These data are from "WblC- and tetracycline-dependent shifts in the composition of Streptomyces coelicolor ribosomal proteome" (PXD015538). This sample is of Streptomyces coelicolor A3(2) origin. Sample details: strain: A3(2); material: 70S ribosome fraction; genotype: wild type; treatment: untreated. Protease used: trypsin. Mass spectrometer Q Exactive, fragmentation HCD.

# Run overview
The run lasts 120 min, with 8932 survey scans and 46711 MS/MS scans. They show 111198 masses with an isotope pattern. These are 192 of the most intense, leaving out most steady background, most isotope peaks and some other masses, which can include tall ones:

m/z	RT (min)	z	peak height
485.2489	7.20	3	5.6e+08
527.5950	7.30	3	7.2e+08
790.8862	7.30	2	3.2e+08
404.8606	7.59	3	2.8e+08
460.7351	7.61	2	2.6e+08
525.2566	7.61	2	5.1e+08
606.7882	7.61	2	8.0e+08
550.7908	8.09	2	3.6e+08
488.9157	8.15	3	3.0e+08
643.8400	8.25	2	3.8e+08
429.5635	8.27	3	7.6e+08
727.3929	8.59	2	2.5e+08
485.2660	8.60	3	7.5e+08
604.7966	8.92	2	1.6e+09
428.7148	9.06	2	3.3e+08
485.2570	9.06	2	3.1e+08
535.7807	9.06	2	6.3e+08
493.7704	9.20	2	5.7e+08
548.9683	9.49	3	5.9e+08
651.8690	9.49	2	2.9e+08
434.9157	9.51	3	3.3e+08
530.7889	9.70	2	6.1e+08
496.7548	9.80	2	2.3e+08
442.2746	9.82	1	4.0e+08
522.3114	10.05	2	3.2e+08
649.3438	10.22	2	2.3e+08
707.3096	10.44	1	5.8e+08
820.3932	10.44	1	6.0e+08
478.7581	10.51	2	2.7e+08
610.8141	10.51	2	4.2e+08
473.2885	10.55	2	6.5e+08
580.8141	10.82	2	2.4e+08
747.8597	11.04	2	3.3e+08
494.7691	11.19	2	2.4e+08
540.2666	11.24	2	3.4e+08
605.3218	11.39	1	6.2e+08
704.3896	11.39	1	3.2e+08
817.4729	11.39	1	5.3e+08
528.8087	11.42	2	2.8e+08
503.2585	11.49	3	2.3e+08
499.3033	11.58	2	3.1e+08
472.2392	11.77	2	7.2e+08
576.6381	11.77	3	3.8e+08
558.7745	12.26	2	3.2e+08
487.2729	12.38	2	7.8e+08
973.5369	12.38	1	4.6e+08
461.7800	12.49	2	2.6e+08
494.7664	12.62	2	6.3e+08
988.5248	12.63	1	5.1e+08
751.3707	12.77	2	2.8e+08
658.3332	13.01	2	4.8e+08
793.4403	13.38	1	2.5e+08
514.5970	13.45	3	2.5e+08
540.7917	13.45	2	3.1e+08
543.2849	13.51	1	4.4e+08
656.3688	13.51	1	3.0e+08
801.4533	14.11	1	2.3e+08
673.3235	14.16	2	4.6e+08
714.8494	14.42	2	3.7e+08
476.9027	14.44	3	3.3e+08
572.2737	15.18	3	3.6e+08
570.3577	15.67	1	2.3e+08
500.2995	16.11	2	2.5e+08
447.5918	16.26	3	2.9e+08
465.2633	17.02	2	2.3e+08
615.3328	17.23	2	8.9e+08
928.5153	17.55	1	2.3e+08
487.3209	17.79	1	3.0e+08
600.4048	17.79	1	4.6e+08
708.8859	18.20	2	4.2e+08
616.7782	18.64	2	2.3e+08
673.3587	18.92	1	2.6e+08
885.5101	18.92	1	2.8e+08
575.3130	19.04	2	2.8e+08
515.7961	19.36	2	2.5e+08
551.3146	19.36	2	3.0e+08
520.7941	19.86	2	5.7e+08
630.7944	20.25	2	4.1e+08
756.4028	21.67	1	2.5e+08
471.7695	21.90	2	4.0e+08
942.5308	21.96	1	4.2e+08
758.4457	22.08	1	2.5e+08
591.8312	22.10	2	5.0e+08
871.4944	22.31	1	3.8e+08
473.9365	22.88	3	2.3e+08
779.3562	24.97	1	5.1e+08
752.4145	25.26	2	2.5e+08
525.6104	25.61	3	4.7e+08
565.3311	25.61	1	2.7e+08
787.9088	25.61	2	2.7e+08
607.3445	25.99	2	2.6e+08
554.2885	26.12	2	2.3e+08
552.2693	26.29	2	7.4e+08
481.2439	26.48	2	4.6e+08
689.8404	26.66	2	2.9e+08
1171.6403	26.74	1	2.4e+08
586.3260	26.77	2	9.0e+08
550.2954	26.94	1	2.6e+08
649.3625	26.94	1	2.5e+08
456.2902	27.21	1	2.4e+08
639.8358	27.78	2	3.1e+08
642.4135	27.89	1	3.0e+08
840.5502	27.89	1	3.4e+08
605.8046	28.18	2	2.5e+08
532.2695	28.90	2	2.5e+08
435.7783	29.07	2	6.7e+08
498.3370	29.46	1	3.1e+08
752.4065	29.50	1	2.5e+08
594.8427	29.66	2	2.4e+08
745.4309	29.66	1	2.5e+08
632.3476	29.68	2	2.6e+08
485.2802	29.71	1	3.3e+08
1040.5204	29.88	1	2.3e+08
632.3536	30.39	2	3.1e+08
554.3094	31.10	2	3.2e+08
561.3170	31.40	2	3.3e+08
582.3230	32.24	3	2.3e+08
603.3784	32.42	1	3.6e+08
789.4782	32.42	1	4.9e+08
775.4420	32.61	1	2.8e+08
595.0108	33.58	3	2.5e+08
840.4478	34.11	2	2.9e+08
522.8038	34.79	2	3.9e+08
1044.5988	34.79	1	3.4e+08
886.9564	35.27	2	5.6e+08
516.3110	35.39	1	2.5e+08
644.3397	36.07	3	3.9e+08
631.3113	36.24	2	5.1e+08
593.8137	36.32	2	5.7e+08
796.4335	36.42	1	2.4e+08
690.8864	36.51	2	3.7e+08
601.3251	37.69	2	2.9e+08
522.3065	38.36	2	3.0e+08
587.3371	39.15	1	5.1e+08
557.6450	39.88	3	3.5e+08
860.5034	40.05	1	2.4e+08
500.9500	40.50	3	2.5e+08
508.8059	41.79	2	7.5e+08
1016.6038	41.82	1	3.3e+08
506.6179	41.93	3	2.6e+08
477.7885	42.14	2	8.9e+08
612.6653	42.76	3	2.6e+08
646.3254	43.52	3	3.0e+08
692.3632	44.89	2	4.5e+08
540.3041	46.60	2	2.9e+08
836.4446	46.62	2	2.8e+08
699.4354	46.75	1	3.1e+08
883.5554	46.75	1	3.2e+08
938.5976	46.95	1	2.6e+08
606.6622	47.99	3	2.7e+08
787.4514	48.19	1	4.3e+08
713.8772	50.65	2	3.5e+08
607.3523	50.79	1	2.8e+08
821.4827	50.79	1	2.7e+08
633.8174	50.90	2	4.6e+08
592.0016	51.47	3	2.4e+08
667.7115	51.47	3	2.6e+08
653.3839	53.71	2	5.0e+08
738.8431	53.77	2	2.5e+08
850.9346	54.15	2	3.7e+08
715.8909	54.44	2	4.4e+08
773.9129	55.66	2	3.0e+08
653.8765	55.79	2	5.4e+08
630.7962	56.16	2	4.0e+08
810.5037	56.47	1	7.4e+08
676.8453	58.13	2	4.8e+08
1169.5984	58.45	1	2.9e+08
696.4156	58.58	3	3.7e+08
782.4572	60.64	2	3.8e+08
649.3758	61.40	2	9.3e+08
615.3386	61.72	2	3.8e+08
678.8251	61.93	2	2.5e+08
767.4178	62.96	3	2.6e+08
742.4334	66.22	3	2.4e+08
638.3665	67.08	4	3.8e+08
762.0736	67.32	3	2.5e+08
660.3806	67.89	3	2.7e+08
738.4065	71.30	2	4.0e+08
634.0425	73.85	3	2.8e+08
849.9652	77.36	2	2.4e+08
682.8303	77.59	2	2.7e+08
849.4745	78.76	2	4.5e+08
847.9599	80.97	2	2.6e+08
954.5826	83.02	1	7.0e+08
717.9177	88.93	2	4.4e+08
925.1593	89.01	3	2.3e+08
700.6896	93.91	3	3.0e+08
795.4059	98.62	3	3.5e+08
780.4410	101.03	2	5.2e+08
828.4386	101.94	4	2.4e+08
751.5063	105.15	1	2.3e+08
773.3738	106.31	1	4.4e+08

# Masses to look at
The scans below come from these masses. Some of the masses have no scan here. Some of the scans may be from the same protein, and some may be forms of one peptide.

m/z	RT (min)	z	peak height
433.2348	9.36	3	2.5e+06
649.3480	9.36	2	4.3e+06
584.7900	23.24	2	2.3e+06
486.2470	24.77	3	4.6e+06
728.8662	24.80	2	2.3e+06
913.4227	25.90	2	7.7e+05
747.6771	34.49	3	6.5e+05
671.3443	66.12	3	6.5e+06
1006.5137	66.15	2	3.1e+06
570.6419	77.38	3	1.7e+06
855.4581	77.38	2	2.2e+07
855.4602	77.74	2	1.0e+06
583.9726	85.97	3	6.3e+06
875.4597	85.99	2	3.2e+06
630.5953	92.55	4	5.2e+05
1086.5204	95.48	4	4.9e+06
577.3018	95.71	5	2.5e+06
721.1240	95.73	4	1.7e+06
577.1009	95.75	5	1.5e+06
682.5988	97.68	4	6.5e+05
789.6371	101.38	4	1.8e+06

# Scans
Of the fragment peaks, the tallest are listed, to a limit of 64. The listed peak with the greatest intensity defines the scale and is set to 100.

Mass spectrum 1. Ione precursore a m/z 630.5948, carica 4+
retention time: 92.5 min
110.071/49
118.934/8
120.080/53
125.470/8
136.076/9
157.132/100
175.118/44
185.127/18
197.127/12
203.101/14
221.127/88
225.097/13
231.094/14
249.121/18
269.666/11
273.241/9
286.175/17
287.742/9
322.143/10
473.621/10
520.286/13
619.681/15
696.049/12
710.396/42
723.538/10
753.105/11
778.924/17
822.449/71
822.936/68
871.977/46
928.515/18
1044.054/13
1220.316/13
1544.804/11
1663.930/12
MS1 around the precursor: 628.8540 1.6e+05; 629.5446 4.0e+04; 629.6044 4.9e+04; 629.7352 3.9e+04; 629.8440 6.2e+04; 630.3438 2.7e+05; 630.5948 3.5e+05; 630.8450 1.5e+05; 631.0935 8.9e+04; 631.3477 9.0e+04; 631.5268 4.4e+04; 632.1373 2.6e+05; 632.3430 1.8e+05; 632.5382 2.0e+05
Top candidate: ALTFTELVSHYELARTEGIVLR selected as M+1 [0.90]
Source protein: Helicase (SCO1152, Q9KZJ3)
Assigned peaks: 157.13 [a2]; 221.13 [int. TF-CO]; 822.45 [y14²⁺]; 120.08 [imm F]; 110.07 [imm H]; 871.98 [y15²⁺]; 175.12 [y1]; 710.40 [y12²⁺]; 185.13 [b2]; 928.52 [y16²⁺]; 249.12 [int. TF]; 778.92 [y13²⁺]; 286.18 [b3]; 203.10 [int. TE-CO]; 231.09 [int. TE]; 225.10 [int. SH]; 696.05 [y18³⁺]; 136.08 [imm Y]

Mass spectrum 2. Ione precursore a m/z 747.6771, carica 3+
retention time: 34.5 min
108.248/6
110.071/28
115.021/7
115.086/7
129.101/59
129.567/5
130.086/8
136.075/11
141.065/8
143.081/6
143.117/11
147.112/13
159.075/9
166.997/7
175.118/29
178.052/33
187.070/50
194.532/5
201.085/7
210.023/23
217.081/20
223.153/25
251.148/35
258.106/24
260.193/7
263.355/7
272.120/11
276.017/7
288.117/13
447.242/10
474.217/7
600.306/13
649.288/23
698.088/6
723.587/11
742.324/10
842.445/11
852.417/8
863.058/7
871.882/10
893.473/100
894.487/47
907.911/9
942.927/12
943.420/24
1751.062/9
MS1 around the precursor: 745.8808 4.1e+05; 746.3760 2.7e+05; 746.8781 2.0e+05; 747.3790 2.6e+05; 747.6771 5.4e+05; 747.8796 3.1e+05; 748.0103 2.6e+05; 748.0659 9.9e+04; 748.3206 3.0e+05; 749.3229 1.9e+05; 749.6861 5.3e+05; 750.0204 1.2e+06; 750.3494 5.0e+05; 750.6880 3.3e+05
Top candidate: GEAVAAMKADGVEYEERMER [0.90]
Source protein: Helicase (SCO1152, Q9KZJ3)
Assigned peaks: 187.07 [b2]; 175.12 [y1]; 943.42 [y16²⁺ M+1]; 258.11 [b3]; 649.29 [y10²⁺]; 942.93 [y16²⁺]; 136.08 [imm Y]; 272.12 [int. DGV]; 742.32 [y12²⁺]; 871.88 [y14²⁺]; 159.08 [a2]

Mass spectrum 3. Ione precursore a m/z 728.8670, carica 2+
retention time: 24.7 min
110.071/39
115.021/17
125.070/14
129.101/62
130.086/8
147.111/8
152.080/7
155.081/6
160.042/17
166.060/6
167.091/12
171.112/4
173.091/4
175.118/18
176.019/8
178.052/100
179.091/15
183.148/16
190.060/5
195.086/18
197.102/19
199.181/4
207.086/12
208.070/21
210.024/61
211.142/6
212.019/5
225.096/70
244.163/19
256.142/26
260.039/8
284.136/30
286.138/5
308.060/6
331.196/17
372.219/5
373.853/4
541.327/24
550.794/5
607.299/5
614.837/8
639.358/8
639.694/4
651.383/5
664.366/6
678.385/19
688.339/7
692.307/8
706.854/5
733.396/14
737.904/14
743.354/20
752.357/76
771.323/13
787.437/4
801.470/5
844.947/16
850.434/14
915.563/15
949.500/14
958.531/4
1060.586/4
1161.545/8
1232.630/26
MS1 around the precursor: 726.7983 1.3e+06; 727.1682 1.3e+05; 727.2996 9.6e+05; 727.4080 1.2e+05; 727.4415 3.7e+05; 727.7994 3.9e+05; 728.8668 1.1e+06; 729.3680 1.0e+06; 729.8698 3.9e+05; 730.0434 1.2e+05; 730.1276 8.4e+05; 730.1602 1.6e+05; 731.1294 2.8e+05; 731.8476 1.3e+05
Top candidate: SHPWVGDHPLSPK [0.99]
Source protein: Helicase (SCO1152, Q9KZJ3)
Assigned peaks: 225.10 [b2]; 129.10 [y1-H2O]; 110.07 [imm H]; 1232.63 [y11]; 541.33 [y5]; 244.16 [y2]; 197.10 [a2]; 678.39 [y6]; 331.20 [y3]; 850.43 [y8]; 949.50 [y9]; 207.09 [b2-H2O]; 692.31 [int. PWVGDH]; 130.09 [y1-NH3]; 147.11 [y1]; 607.30 [b5]

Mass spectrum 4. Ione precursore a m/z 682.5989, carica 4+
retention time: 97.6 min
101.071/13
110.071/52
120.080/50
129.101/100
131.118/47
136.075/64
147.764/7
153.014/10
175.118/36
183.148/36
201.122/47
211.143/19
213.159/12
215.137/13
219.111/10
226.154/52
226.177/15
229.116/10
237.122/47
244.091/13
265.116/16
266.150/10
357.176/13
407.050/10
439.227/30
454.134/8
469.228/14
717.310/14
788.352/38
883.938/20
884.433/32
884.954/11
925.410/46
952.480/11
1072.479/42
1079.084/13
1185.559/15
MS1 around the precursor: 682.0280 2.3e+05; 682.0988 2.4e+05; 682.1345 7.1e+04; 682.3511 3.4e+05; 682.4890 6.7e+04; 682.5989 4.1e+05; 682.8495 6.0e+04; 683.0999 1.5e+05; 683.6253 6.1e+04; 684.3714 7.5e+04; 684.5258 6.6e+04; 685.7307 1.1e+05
Top candidate: LQDITYPKPLEELLFHAYDTYR selected as M+2 [0.90]
Source protein: Helicase (SCO1152, Q9KZJ3)
Assigned peaks: 136.08 [imm Y]; 110.07 [imm H]; 226.15 [int. PK]; 120.08 [imm F]; 237.12 [int. TY-CO]; 201.12 [int. DI-CO]; 925.41 [y7]; 1072.48 [y8]; 788.35 [y6]; 175.12 [y1]; 183.15 [int. PL-CO]; 884.43 [y14²⁺ M+1]; 439.23 [y3]; 883.94 [y14²⁺]; 211.14 [int. PL]; 265.12 [int. TY]; 1185.56 [y9]; 469.23 [int. PLEE]; 717.31 [y5]; 215.14 [int. IT]; 101.07 [imm Q]; 244.09 [int. QD]; 357.18 [b3]; 229.12 [int. DI]

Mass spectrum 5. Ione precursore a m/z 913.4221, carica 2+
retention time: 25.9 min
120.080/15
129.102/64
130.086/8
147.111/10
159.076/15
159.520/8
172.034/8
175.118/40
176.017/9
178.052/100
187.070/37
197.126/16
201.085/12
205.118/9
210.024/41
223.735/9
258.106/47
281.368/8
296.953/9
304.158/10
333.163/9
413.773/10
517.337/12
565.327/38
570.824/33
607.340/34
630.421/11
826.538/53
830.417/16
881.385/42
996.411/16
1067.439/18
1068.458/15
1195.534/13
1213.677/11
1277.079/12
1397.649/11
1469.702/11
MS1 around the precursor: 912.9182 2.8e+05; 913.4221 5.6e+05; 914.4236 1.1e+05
Top candidate: GEAVAAMKADGVEYEER selected as M+1 [0.90]
Source protein: Helicase (SCO1152, Q9KZJ3)
Assigned peaks: 258.11 [b3]; 881.39 [y7]; 175.12 [y1]; 187.07 [b2]; 996.41 [y8]; 159.08 [a2]; 304.16 [y2]

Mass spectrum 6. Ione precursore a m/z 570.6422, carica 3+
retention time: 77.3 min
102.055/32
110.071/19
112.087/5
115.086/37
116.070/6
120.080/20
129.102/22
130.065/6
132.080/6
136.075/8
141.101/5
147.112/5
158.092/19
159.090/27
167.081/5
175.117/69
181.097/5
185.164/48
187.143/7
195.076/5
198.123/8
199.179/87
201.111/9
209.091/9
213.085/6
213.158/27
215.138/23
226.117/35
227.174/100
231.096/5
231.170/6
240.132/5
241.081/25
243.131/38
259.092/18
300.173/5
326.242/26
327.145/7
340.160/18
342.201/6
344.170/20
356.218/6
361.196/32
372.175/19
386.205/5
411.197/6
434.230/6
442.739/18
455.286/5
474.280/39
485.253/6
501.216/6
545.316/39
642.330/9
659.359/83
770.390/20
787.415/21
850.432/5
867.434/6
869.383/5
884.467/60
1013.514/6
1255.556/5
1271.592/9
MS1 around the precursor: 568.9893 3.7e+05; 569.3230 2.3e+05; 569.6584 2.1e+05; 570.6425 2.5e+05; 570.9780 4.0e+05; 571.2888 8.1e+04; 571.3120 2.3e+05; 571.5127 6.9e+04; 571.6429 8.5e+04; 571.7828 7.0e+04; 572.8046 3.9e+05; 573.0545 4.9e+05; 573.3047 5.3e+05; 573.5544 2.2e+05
Top candidate: LLVIEEEPQNALWR [0.99]
Source protein: Helicase (SCO1152, Q9KZJ3)
Assigned peaks: 227.17 [b2]; 199.18 [a2]; 659.36 [y5]; 175.12 [y1]; 884.47 [y7]; 185.16 [int. LV-CO]; 545.32 [y4]; 474.28 [y3]; 243.13 [int. IE]; 226.12 [int. PQ]; 361.20 [y2]; 102.06 [imm E]; 159.09 [imm W]; 213.16 [int. LV]; 326.24 [b3]; 241.08 [int. EE-H2O]; 215.14 [int. IE-CO]; 787.42 [y6]; 344.17 [y2-NH3]; 770.39 [y6-NH3]; 372.18 [int. IEE]; 158.09 [y1-NH3]; 442.74 [y7²⁺]; 259.09 [int. EE]; 340.16 [int. PQN]; 642.33 [y5-NH3]; 1271.59 [y10]; 198.12 [int. PQ-CO]; 501.22 [int. IEEE]; 342.20 [int. VIE]; 1013.51 [y8]; 867.43 [y7-NH3]; 411.20 [int. PQNA]; 455.29 [int. LVIE]; 112.09 [imm R-NH3]; 231.10 [int. EE-CO]

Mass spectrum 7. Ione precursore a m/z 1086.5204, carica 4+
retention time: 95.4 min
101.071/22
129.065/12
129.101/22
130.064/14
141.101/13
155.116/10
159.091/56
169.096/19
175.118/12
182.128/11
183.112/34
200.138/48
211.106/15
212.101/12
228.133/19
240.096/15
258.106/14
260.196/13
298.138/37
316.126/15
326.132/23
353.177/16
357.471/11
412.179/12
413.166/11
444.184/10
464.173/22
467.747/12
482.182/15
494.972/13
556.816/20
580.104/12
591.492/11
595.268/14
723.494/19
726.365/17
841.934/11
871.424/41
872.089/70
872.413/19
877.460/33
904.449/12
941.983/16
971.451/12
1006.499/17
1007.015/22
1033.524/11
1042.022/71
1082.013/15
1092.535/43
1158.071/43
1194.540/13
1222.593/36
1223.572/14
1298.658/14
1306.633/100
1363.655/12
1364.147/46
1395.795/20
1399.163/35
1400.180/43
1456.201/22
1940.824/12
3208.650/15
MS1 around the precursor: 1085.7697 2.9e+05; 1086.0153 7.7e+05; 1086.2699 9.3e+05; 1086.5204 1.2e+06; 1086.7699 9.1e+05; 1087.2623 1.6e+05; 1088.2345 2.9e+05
Top candidate: QVDSSLLDEWEQLANPAEMTAEEAQEKADQVRPVTANAR selected as M+3 [0.85] or other [0.15]
Source protein: Helicase (SCO1152, Q9KZJ3)
Assigned peaks: 1306.63 [y24²⁺]; 1042.02 [y19²⁺]; 159.09 [imm W]; 200.14 [a2]; 1364.15 [y25²⁺ M+1]; 1158.07 [y21²⁺]; 1092.54 [y20²⁺]; 871.42 [y24³⁺]; 298.14 [int. PAE]; 1222.59 [y22²⁺]; 1399.16 [y26²⁺]; 877.46 [y16²⁺]; 326.13 [b3-NH3]; 101.07 [a1]; 169.10 [int. PA]; 228.13 [b2]; 726.37 [b7-NH3]; 1006.50 [y18²⁺]; 941.98 [y17²⁺]; 211.11 [b2-NH3]; 240.10 [int. EQ-H2O]; 316.13 [int. EW]; 258.11 [int. EQ]; 141.10 [int. PA-CO]; 1363.66 [y25²⁺]; 175.12 [y1]; 412.18 [b4-H2O]; 212.10 [int. NP]; 841.93 [y15²⁺]; 413.17 [b4-NH3]; 1033.52 [y19-NH3²⁺]; 444.18 [int. WEQ]

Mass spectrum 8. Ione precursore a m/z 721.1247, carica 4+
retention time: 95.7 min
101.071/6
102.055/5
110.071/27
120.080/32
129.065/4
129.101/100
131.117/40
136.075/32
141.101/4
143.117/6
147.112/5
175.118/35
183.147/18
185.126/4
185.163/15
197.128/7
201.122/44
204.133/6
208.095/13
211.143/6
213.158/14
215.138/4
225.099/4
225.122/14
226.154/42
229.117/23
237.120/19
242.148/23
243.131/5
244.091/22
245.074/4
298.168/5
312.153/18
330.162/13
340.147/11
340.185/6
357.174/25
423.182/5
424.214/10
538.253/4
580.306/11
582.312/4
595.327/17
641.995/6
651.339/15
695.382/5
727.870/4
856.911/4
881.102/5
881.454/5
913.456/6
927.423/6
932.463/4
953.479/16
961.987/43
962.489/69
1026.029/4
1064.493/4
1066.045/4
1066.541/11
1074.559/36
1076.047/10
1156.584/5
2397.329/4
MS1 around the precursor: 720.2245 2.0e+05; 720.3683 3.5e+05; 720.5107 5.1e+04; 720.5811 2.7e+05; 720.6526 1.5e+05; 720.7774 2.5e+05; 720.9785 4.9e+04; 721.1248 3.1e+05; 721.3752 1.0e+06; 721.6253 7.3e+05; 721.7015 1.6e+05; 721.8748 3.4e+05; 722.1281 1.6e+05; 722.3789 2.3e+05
Top candidate: LQDITYPKPLEELLFHAYDTYRR [0.90]
Source protein: Helicase (SCO1152, Q9KZJ3)
Assigned peaks: 962.49 [y15²⁺ M+1]; 961.99 [y15²⁺]; 1074.56 [y17²⁺]; 175.12 [y1]; 136.08 [imm Y]; 120.08 [imm F]; 110.07 [imm H]; 357.17 [b3]; 242.15 [b2]; 312.15 [int. DIT-H2O]; 595.33 [y4]; 953.48 [y15-NH3²⁺]; 225.12 [b2-NH3]; 330.16 [int. DIT]; 340.15 [b3-NH3]; 101.07 [imm Q]; 913.46 [y14²⁺]; 927.42 [y7-NH3]; 340.19 [int. PLE]; 102.06 [imm E]; 298.17 [y4²⁺]; 727.87 [y11²⁺]; 1066.05 [y17-NH3²⁺]; 1064.49 [y8-NH3]; 582.31 [int. PLEEL]; 856.91 [y13²⁺]; 1026.03 [y16²⁺]

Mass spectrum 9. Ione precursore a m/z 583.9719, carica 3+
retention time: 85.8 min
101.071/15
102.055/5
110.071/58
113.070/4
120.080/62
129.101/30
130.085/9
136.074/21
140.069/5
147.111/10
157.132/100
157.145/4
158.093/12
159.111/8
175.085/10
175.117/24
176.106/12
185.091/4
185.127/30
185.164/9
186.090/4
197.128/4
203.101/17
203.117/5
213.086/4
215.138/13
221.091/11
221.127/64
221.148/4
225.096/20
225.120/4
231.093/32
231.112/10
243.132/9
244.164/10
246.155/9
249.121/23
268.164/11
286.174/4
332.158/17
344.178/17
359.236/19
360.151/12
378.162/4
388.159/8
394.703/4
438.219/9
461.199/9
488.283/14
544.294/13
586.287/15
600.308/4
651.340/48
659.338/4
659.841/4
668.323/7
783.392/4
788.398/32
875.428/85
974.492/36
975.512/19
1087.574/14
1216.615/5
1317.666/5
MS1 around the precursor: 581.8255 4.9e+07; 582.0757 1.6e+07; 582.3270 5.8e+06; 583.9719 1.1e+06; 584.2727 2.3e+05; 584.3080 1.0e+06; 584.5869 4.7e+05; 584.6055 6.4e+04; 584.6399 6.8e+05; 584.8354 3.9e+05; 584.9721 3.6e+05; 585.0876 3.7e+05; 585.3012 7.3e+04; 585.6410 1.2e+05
Top candidate: ALTFTELVSHYELAR [0.99]
Source protein: Helicase (SCO1152, Q9KZJ3)
Assigned peaks: 157.13 [a2]; 875.43 [y7]; 221.13 [int. TF-CO]; 120.08 [imm F]; 110.07 [imm H]; 651.34 [y5]; 974.49 [y8]; 788.40 [y6]; 185.13 [b2]; 175.12 [y1]; 249.12 [int. TF]; 136.07 [imm Y]; 225.10 [int. SH]; 359.24 [y3]; 344.18 [int. TEL]; 488.28 [y4]; 1087.57 [y9]; 215.14 [int. LT]; 544.29 [y9²⁺]; 158.09 [y1-NH3]; 360.15 [int. FTE-H2O]; 268.16 [b3-H2O]; 231.11 [int. TF-H2O]; 243.13 [int. EL]; 438.22 [y7²⁺]; 246.16 [y2]; 388.16 [int. SHY]; 102.06 [imm E]; 1216.62 [y10]; 1317.67 [y11]; 197.13 [int. LT-H2O]; 394.70 [y6²⁺]; 378.16 [int. FTE]; 659.84 [y11²⁺ M+1]; 600.31 [y10-NH3²⁺]; 225.12 [int. EL-H2O]; 286.17 [b3]; 659.34 [y11²⁺]; 783.39 [y13²⁺]

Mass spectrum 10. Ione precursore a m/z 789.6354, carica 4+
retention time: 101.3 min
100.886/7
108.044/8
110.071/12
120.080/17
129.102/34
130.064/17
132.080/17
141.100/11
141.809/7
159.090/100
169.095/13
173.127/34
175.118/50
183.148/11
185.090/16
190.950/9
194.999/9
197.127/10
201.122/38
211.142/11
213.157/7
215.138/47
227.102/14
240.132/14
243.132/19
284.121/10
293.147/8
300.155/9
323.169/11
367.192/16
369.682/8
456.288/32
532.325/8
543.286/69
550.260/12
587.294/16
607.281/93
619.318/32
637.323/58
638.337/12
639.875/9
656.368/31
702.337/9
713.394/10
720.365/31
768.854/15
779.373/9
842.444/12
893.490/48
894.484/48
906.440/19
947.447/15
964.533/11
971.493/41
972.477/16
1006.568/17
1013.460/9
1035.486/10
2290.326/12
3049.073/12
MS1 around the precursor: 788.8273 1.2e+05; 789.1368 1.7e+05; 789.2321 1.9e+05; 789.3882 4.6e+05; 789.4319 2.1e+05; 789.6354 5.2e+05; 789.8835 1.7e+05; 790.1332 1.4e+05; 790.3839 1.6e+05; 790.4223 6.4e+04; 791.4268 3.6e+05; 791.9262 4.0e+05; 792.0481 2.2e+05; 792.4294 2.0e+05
Top candidate: ALDHTVPDDLKSEDLQDLIEWLGEM(ox)VR selected as M+2 [0.50] or ALDHTVPDDLKSEDLQ(deam)DLIEWLGEM(ox)VR selected as M+1 [0.40]
Source protein: Helicase (SCO1152, Q9KZJ3)
Assigned peaks (best match): 159.09 [imm W]; 607.28 [y5]; 543.29 [y5-CH4SO]; 637.32 [b6]; 175.12 [y1]; 619.32 [b6-H2O]; 656.37 [y6-CH4SO]; 720.37 [y6]; 906.44 [y7]; 768.85 [b14²⁺]; 110.07 [imm H]; 842.44 [y7-CH4SO]; 550.26 [y4]; 1035.49 [y8]; 702.34 [b13-H2O²⁺]; 300.16 [b3]

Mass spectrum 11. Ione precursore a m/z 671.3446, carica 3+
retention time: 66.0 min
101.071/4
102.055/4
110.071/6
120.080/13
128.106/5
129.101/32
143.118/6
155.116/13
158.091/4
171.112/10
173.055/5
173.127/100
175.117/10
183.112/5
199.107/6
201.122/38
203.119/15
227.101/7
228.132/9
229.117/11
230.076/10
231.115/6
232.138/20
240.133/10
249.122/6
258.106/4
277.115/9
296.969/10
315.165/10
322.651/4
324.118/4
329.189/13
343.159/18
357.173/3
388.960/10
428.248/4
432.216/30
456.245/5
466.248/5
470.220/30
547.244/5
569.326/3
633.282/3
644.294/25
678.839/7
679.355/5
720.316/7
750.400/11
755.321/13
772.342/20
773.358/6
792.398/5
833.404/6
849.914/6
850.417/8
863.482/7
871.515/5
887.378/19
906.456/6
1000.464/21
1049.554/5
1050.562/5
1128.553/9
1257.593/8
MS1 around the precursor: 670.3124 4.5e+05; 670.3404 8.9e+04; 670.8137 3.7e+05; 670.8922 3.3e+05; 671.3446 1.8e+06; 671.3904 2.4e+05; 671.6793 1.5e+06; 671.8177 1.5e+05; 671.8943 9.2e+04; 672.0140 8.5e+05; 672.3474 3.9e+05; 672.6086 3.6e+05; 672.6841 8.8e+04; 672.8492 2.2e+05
Top candidate: SLLDGGIVEKLDQPDAEGR [0.99]
Source protein: Helicase (SCO1152, Q9KZJ3)
Assigned peaks: 173.13 [a2]; 201.12 [b2]; 432.22 [y4]; 644.29 [y6]; 1000.46 [y9]; 232.14 [y2]; 887.38 [y8]; 343.16 [int. LDGG]; 755.32 [y7-NH3]; 229.12 [int. LD]; 175.12 [y1]; 230.08 [int. DGG]; 171.11 [int. GI]; 1128.55 [y10]; 228.13 [int. GGI]; 1257.59 [y11]; 850.42 [y16²⁺ M+1]; 678.84 [y12²⁺]; 143.12 [int. GI-CO]; 849.91 [y16²⁺]; 906.46 [y17²⁺]; 183.11 [b2-H2O]; 792.40 [y15²⁺]; 173.06 [int. DG]; 547.24 [y5]; 158.09 [y1-NH3]; 322.65 [y6²⁺]; 101.07 [imm Q]; 258.11 [int. AEG]; 102.06 [imm E]; 357.17 [int. LDQ]

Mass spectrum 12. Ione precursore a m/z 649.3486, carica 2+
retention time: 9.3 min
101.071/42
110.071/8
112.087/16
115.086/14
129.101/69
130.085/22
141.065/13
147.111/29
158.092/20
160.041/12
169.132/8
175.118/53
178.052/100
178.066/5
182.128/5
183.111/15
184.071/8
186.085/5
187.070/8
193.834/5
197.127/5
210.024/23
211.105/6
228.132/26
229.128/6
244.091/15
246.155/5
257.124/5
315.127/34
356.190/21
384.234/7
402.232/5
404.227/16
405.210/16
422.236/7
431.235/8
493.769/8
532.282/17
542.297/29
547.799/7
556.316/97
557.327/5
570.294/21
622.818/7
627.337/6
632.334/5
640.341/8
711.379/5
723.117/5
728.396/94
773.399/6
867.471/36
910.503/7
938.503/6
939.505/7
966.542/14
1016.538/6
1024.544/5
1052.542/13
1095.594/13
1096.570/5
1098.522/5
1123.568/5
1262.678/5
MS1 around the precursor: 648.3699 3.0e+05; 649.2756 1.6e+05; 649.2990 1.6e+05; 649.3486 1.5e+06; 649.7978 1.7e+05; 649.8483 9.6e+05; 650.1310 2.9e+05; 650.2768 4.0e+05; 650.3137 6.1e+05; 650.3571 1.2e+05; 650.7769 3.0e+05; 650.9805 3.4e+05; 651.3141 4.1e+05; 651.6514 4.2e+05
Top candidate: ADQVRPVTANAR [0.99]
Source protein: Helicase (SCO1152, Q9KZJ3)
Assigned peaks: 556.32 [y10²⁺]; 728.40 [y7]; 175.12 [y1]; 101.07 [imm Q]; 867.47 [b8]; 315.13 [b3]; 228.13 [int. QV]; 570.29 [b5]; 356.19 [y7-NH3²⁺]; 158.09 [y1-NH3]; 532.28 [y5]; 112.09 [imm R-NH3]; 244.09 [int. DQ]; 966.54 [y9-NH3]; 1052.54 [b10]; 169.13 [int. PV-CO]; 431.24 [y4]; 187.07 [b2]; 640.34 [precursor-H2O²⁺]; 547.80 [y10-NH3²⁺]; 939.51 [b9 M+1]; 384.23 [int. QVR]; 910.50 [a9]; 229.13 [y2-NH3]; 938.50 [b9]; 257.12 [int. ANA]; 197.13 [int. PV]; 186.09 [int. AN]; 1024.54 [a10]; 1123.57 [b11]; 711.38 [y7-NH3]; 246.16 [y2]

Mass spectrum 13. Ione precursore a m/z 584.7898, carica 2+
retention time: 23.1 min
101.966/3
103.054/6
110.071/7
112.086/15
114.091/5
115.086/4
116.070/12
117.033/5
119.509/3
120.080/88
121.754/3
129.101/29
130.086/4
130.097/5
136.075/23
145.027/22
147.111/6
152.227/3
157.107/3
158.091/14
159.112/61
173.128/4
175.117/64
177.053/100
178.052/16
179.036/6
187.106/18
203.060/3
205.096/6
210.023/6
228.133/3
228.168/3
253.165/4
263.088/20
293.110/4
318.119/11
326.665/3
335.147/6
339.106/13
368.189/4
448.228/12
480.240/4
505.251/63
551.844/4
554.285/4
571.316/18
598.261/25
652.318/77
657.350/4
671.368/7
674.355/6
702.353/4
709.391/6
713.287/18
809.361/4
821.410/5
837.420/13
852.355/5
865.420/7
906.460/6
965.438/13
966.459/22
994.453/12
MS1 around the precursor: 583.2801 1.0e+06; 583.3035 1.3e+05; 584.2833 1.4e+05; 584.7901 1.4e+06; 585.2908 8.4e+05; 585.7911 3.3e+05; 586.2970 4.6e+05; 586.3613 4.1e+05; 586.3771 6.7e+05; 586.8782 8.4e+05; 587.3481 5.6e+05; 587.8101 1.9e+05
Top candidate: SVIRDMYER [0.99]
Source protein: Helicase (SCO1152, Q9KZJ3)
Assigned peaks: 175.12 [y1]; 159.11 [a2]; 598.26 [y4]; 136.08 [imm Y]; 966.46 [a8]; 713.29 [y5]; 571.32 [b5]; 187.11 [b2]; 112.09 [imm R-NH3]; 158.09 [y1-NH3]; 965.44 [y7-NH3]; 837.42 [a7]; 994.45 [b8]; 865.42 [b7]; 852.36 [y6-NH3]; 702.35 [b6]; 554.29 [b5-NH3]; 157.11 [y1-H2O]

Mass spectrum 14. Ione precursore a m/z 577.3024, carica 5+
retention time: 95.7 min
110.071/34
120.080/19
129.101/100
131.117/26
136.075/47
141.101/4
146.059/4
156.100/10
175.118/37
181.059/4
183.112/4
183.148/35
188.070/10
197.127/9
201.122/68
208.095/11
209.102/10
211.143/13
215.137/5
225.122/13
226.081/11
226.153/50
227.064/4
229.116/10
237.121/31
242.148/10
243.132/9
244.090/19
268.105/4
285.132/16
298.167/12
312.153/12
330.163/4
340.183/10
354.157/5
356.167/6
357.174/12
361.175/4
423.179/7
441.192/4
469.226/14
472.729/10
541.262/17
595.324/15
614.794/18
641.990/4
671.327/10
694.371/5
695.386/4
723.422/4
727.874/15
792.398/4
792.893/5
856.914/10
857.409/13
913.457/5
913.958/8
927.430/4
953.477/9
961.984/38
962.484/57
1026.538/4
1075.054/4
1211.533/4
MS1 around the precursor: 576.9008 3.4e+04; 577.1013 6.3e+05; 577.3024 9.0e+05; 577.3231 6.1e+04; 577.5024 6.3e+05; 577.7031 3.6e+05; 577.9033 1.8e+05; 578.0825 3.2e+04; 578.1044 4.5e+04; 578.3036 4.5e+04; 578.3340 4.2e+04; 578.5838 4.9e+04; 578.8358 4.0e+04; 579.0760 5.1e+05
Top candidate: LQDITYPKPLEELLFHAYDTYRR selected as M+1 [0.99]
Source protein: Helicase (SCO1152, Q9KZJ3)
Assigned peaks: 962.48 [y15²⁺ M+1]; 136.08 [imm Y]; 961.98 [y15²⁺]; 175.12 [y1]; 110.07 [imm H]; 120.08 [imm F]; 614.79 [y9²⁺]; 541.26 [y8²⁺]; 595.32 [y4]; 727.87 [y11²⁺]; 469.23 [int. PLEE]; 225.12 [b2-NH3]; 857.41 [y13²⁺ M+1]; 298.17 [y4²⁺]; 312.15 [int. DIT-H2O]; 357.17 [b3]; 671.33 [y10²⁺]; 472.73 [y7²⁺]; 242.15 [b2]; 856.91 [y13²⁺]; 340.18 [int. PLE]; 953.48 [y15-NH3²⁺]; 913.96 [y14²⁺ M+1]; 356.17 [int. FHA]; 694.37 [int. PKPLEE]; 913.46 [y14²⁺]; 792.89 [y12²⁺ M+1]; 927.43 [y7-NH3]; 361.18 [y8³⁺]; 792.40 [y12²⁺]; 330.16 [int. DIT]

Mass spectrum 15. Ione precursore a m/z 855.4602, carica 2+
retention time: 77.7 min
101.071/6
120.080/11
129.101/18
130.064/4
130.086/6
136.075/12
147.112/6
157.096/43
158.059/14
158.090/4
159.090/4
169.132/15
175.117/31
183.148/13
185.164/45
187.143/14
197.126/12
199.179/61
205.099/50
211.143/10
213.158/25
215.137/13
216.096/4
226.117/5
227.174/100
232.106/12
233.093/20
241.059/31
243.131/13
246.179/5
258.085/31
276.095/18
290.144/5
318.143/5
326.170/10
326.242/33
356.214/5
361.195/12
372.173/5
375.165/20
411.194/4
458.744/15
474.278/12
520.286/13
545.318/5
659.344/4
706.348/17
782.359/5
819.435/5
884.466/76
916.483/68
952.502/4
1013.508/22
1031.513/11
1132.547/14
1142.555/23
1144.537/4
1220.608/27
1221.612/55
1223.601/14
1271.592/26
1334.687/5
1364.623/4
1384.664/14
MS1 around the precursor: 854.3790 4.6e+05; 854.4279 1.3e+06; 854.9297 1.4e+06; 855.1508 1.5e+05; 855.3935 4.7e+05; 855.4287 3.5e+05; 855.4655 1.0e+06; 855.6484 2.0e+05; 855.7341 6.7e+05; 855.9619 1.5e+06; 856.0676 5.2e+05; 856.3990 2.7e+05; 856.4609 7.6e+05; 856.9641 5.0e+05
The same neutral mass as scan 6, in a different charge state and at about the same time. Shared peaks include scan 6's b3, y1, y2, y3, y4, y7, y8 and y10.
Top candidate: LLVIEEEPQNALWR [0.99]
Source protein: Helicase (SCO1152, Q9KZJ3)
Assigned peaks: 227.17 [b2]; 884.47 [y7]; 199.18 [a2]; 326.24 [b3]; 175.12 [y1]; 1271.59 [y10]; 1142.56 [y9]; 1013.51 [y8]; 1384.66 [y11]; 361.20 [y2]; 474.28 [y3]; 101.07 [imm Q]; 372.17 [int. IEE]; 545.32 [y4]; 159.09 [imm W]; 411.19 [int. PQNA]; 158.09 [y1-NH3]

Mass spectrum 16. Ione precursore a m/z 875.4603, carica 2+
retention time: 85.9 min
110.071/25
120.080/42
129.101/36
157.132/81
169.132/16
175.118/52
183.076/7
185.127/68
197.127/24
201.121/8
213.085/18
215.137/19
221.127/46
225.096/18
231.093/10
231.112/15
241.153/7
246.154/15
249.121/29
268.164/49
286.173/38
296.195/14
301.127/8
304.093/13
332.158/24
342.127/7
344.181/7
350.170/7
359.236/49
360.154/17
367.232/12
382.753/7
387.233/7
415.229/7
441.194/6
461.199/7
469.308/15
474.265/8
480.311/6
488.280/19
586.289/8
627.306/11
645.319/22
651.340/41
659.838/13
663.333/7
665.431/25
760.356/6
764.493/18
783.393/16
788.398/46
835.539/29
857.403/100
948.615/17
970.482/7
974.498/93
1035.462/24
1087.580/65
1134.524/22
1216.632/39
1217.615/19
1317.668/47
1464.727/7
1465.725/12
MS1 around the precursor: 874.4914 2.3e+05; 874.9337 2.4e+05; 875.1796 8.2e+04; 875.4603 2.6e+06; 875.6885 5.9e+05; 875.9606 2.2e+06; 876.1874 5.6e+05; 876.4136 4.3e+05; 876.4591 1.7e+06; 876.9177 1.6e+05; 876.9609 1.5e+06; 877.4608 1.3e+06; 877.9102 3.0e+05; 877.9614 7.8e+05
Same neutral mass as scan 9, in a different charge state and at about the same time. Recurring here: that scan's y4, y5, y6, y8, y9, y10, y11 and y13²⁺.
Top candidate: ALTFTELVSHYELAR [0.99]
Source protein: Helicase (SCO1152, Q9KZJ3)
Assigned peaks: 974.50 [y8]; 157.13 [a2]; 185.13 [b2]; 1087.58 [y9]; 175.12 [y1]; 359.24 [y3]; 268.16 [b3-H2O]; 1317.67 [y11]; 221.13 [int. TF-CO]; 788.40 [y6]; 120.08 [imm F]; 651.34 [y5]; 1216.63 [y10]; 286.17 [b3]; 249.12 [int. TF]; 110.07 [imm H]; 197.13 [int. LT-H2O]; 332.16 [int. TFT-H2O]; 645.32 [b6-H2O]; 488.28 [y4]; 215.14 [int. LT]; 225.10 [int. SH]; 783.39 [y13²⁺]; 246.15 [y2]; 231.11 [int. TF-H2O]; 301.13 [int. HY]; 663.33 [b6]; 350.17 [int. TFT]; 415.23 [b4-H2O]; 344.18 [int. TEL]; 1464.73 [y12]

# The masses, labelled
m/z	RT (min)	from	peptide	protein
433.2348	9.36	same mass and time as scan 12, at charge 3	ADQVRPVTANAR	Helicase (Q9KZJ3)
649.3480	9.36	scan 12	ADQVRPVTANAR	Helicase (Q9KZJ3)
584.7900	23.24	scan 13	SVIRDMYER	Helicase (Q9KZJ3)
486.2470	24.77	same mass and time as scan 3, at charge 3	SHPWVGDHPLSPK	Helicase (Q9KZJ3)
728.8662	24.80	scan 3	SHPWVGDHPLSPK	Helicase (Q9KZJ3)
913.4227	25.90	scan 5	GEAVAAMKADGVEYEER selected as M+1	Helicase (Q9KZJ3)
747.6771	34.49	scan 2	GEAVAAMKADGVEYEERMER	Helicase (Q9KZJ3)
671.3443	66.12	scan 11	SLLDGGIVEKLDQPDAEGR	Helicase (Q9KZJ3)
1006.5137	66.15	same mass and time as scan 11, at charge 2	SLLDGGIVEKLDQPDAEGR	Helicase (Q9KZJ3)
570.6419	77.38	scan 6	LLVIEEEPQNALWR	Helicase (Q9KZJ3)
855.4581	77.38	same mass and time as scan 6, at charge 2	LLVIEEEPQNALWR	Helicase (Q9KZJ3)
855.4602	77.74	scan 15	LLVIEEEPQNALWR	Helicase (Q9KZJ3)
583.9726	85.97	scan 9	ALTFTELVSHYELAR	Helicase (Q9KZJ3)
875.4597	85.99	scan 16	ALTFTELVSHYELAR	Helicase (Q9KZJ3)
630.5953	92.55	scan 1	ALTFTELVSHYELARTEGIVLR selected as M+1	Helicase (Q9KZJ3)
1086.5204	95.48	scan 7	QVDSSLLDEWEQLANPAEMTAEEAQEKADQVRPVTANAR selected as M+3	Helicase (Q9KZJ3)
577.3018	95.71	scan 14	LQDITYPKPLEELLFHAYDTYRR selected as M+1	Helicase (Q9KZJ3)
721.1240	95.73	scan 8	LQDITYPKPLEELLFHAYDTYRR	Helicase (Q9KZJ3)
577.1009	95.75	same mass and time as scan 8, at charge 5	LQDITYPKPLEELLFHAYDTYRR	Helicase (Q9KZJ3)
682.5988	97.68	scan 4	LQDITYPKPLEELLFHAYDTYR selected as M+2	Helicase (Q9KZJ3)
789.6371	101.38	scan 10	ALDHTVPDDLKSEDLQDLIEWLGEM(ox)VR selected as M+2 (uncertain)	Helicase (Q9KZJ3)

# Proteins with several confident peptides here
- Scans 1, 2, 3, 4, 5, 6, 7, 8, 9, 10, 11, 12, 13, 14, 15 and 16: 13 peptides of Helicase (SCO1152, Q9KZJ3). These scans cover residues 495-513, 577-663, 671-736 and 800-813 of its 854 residues.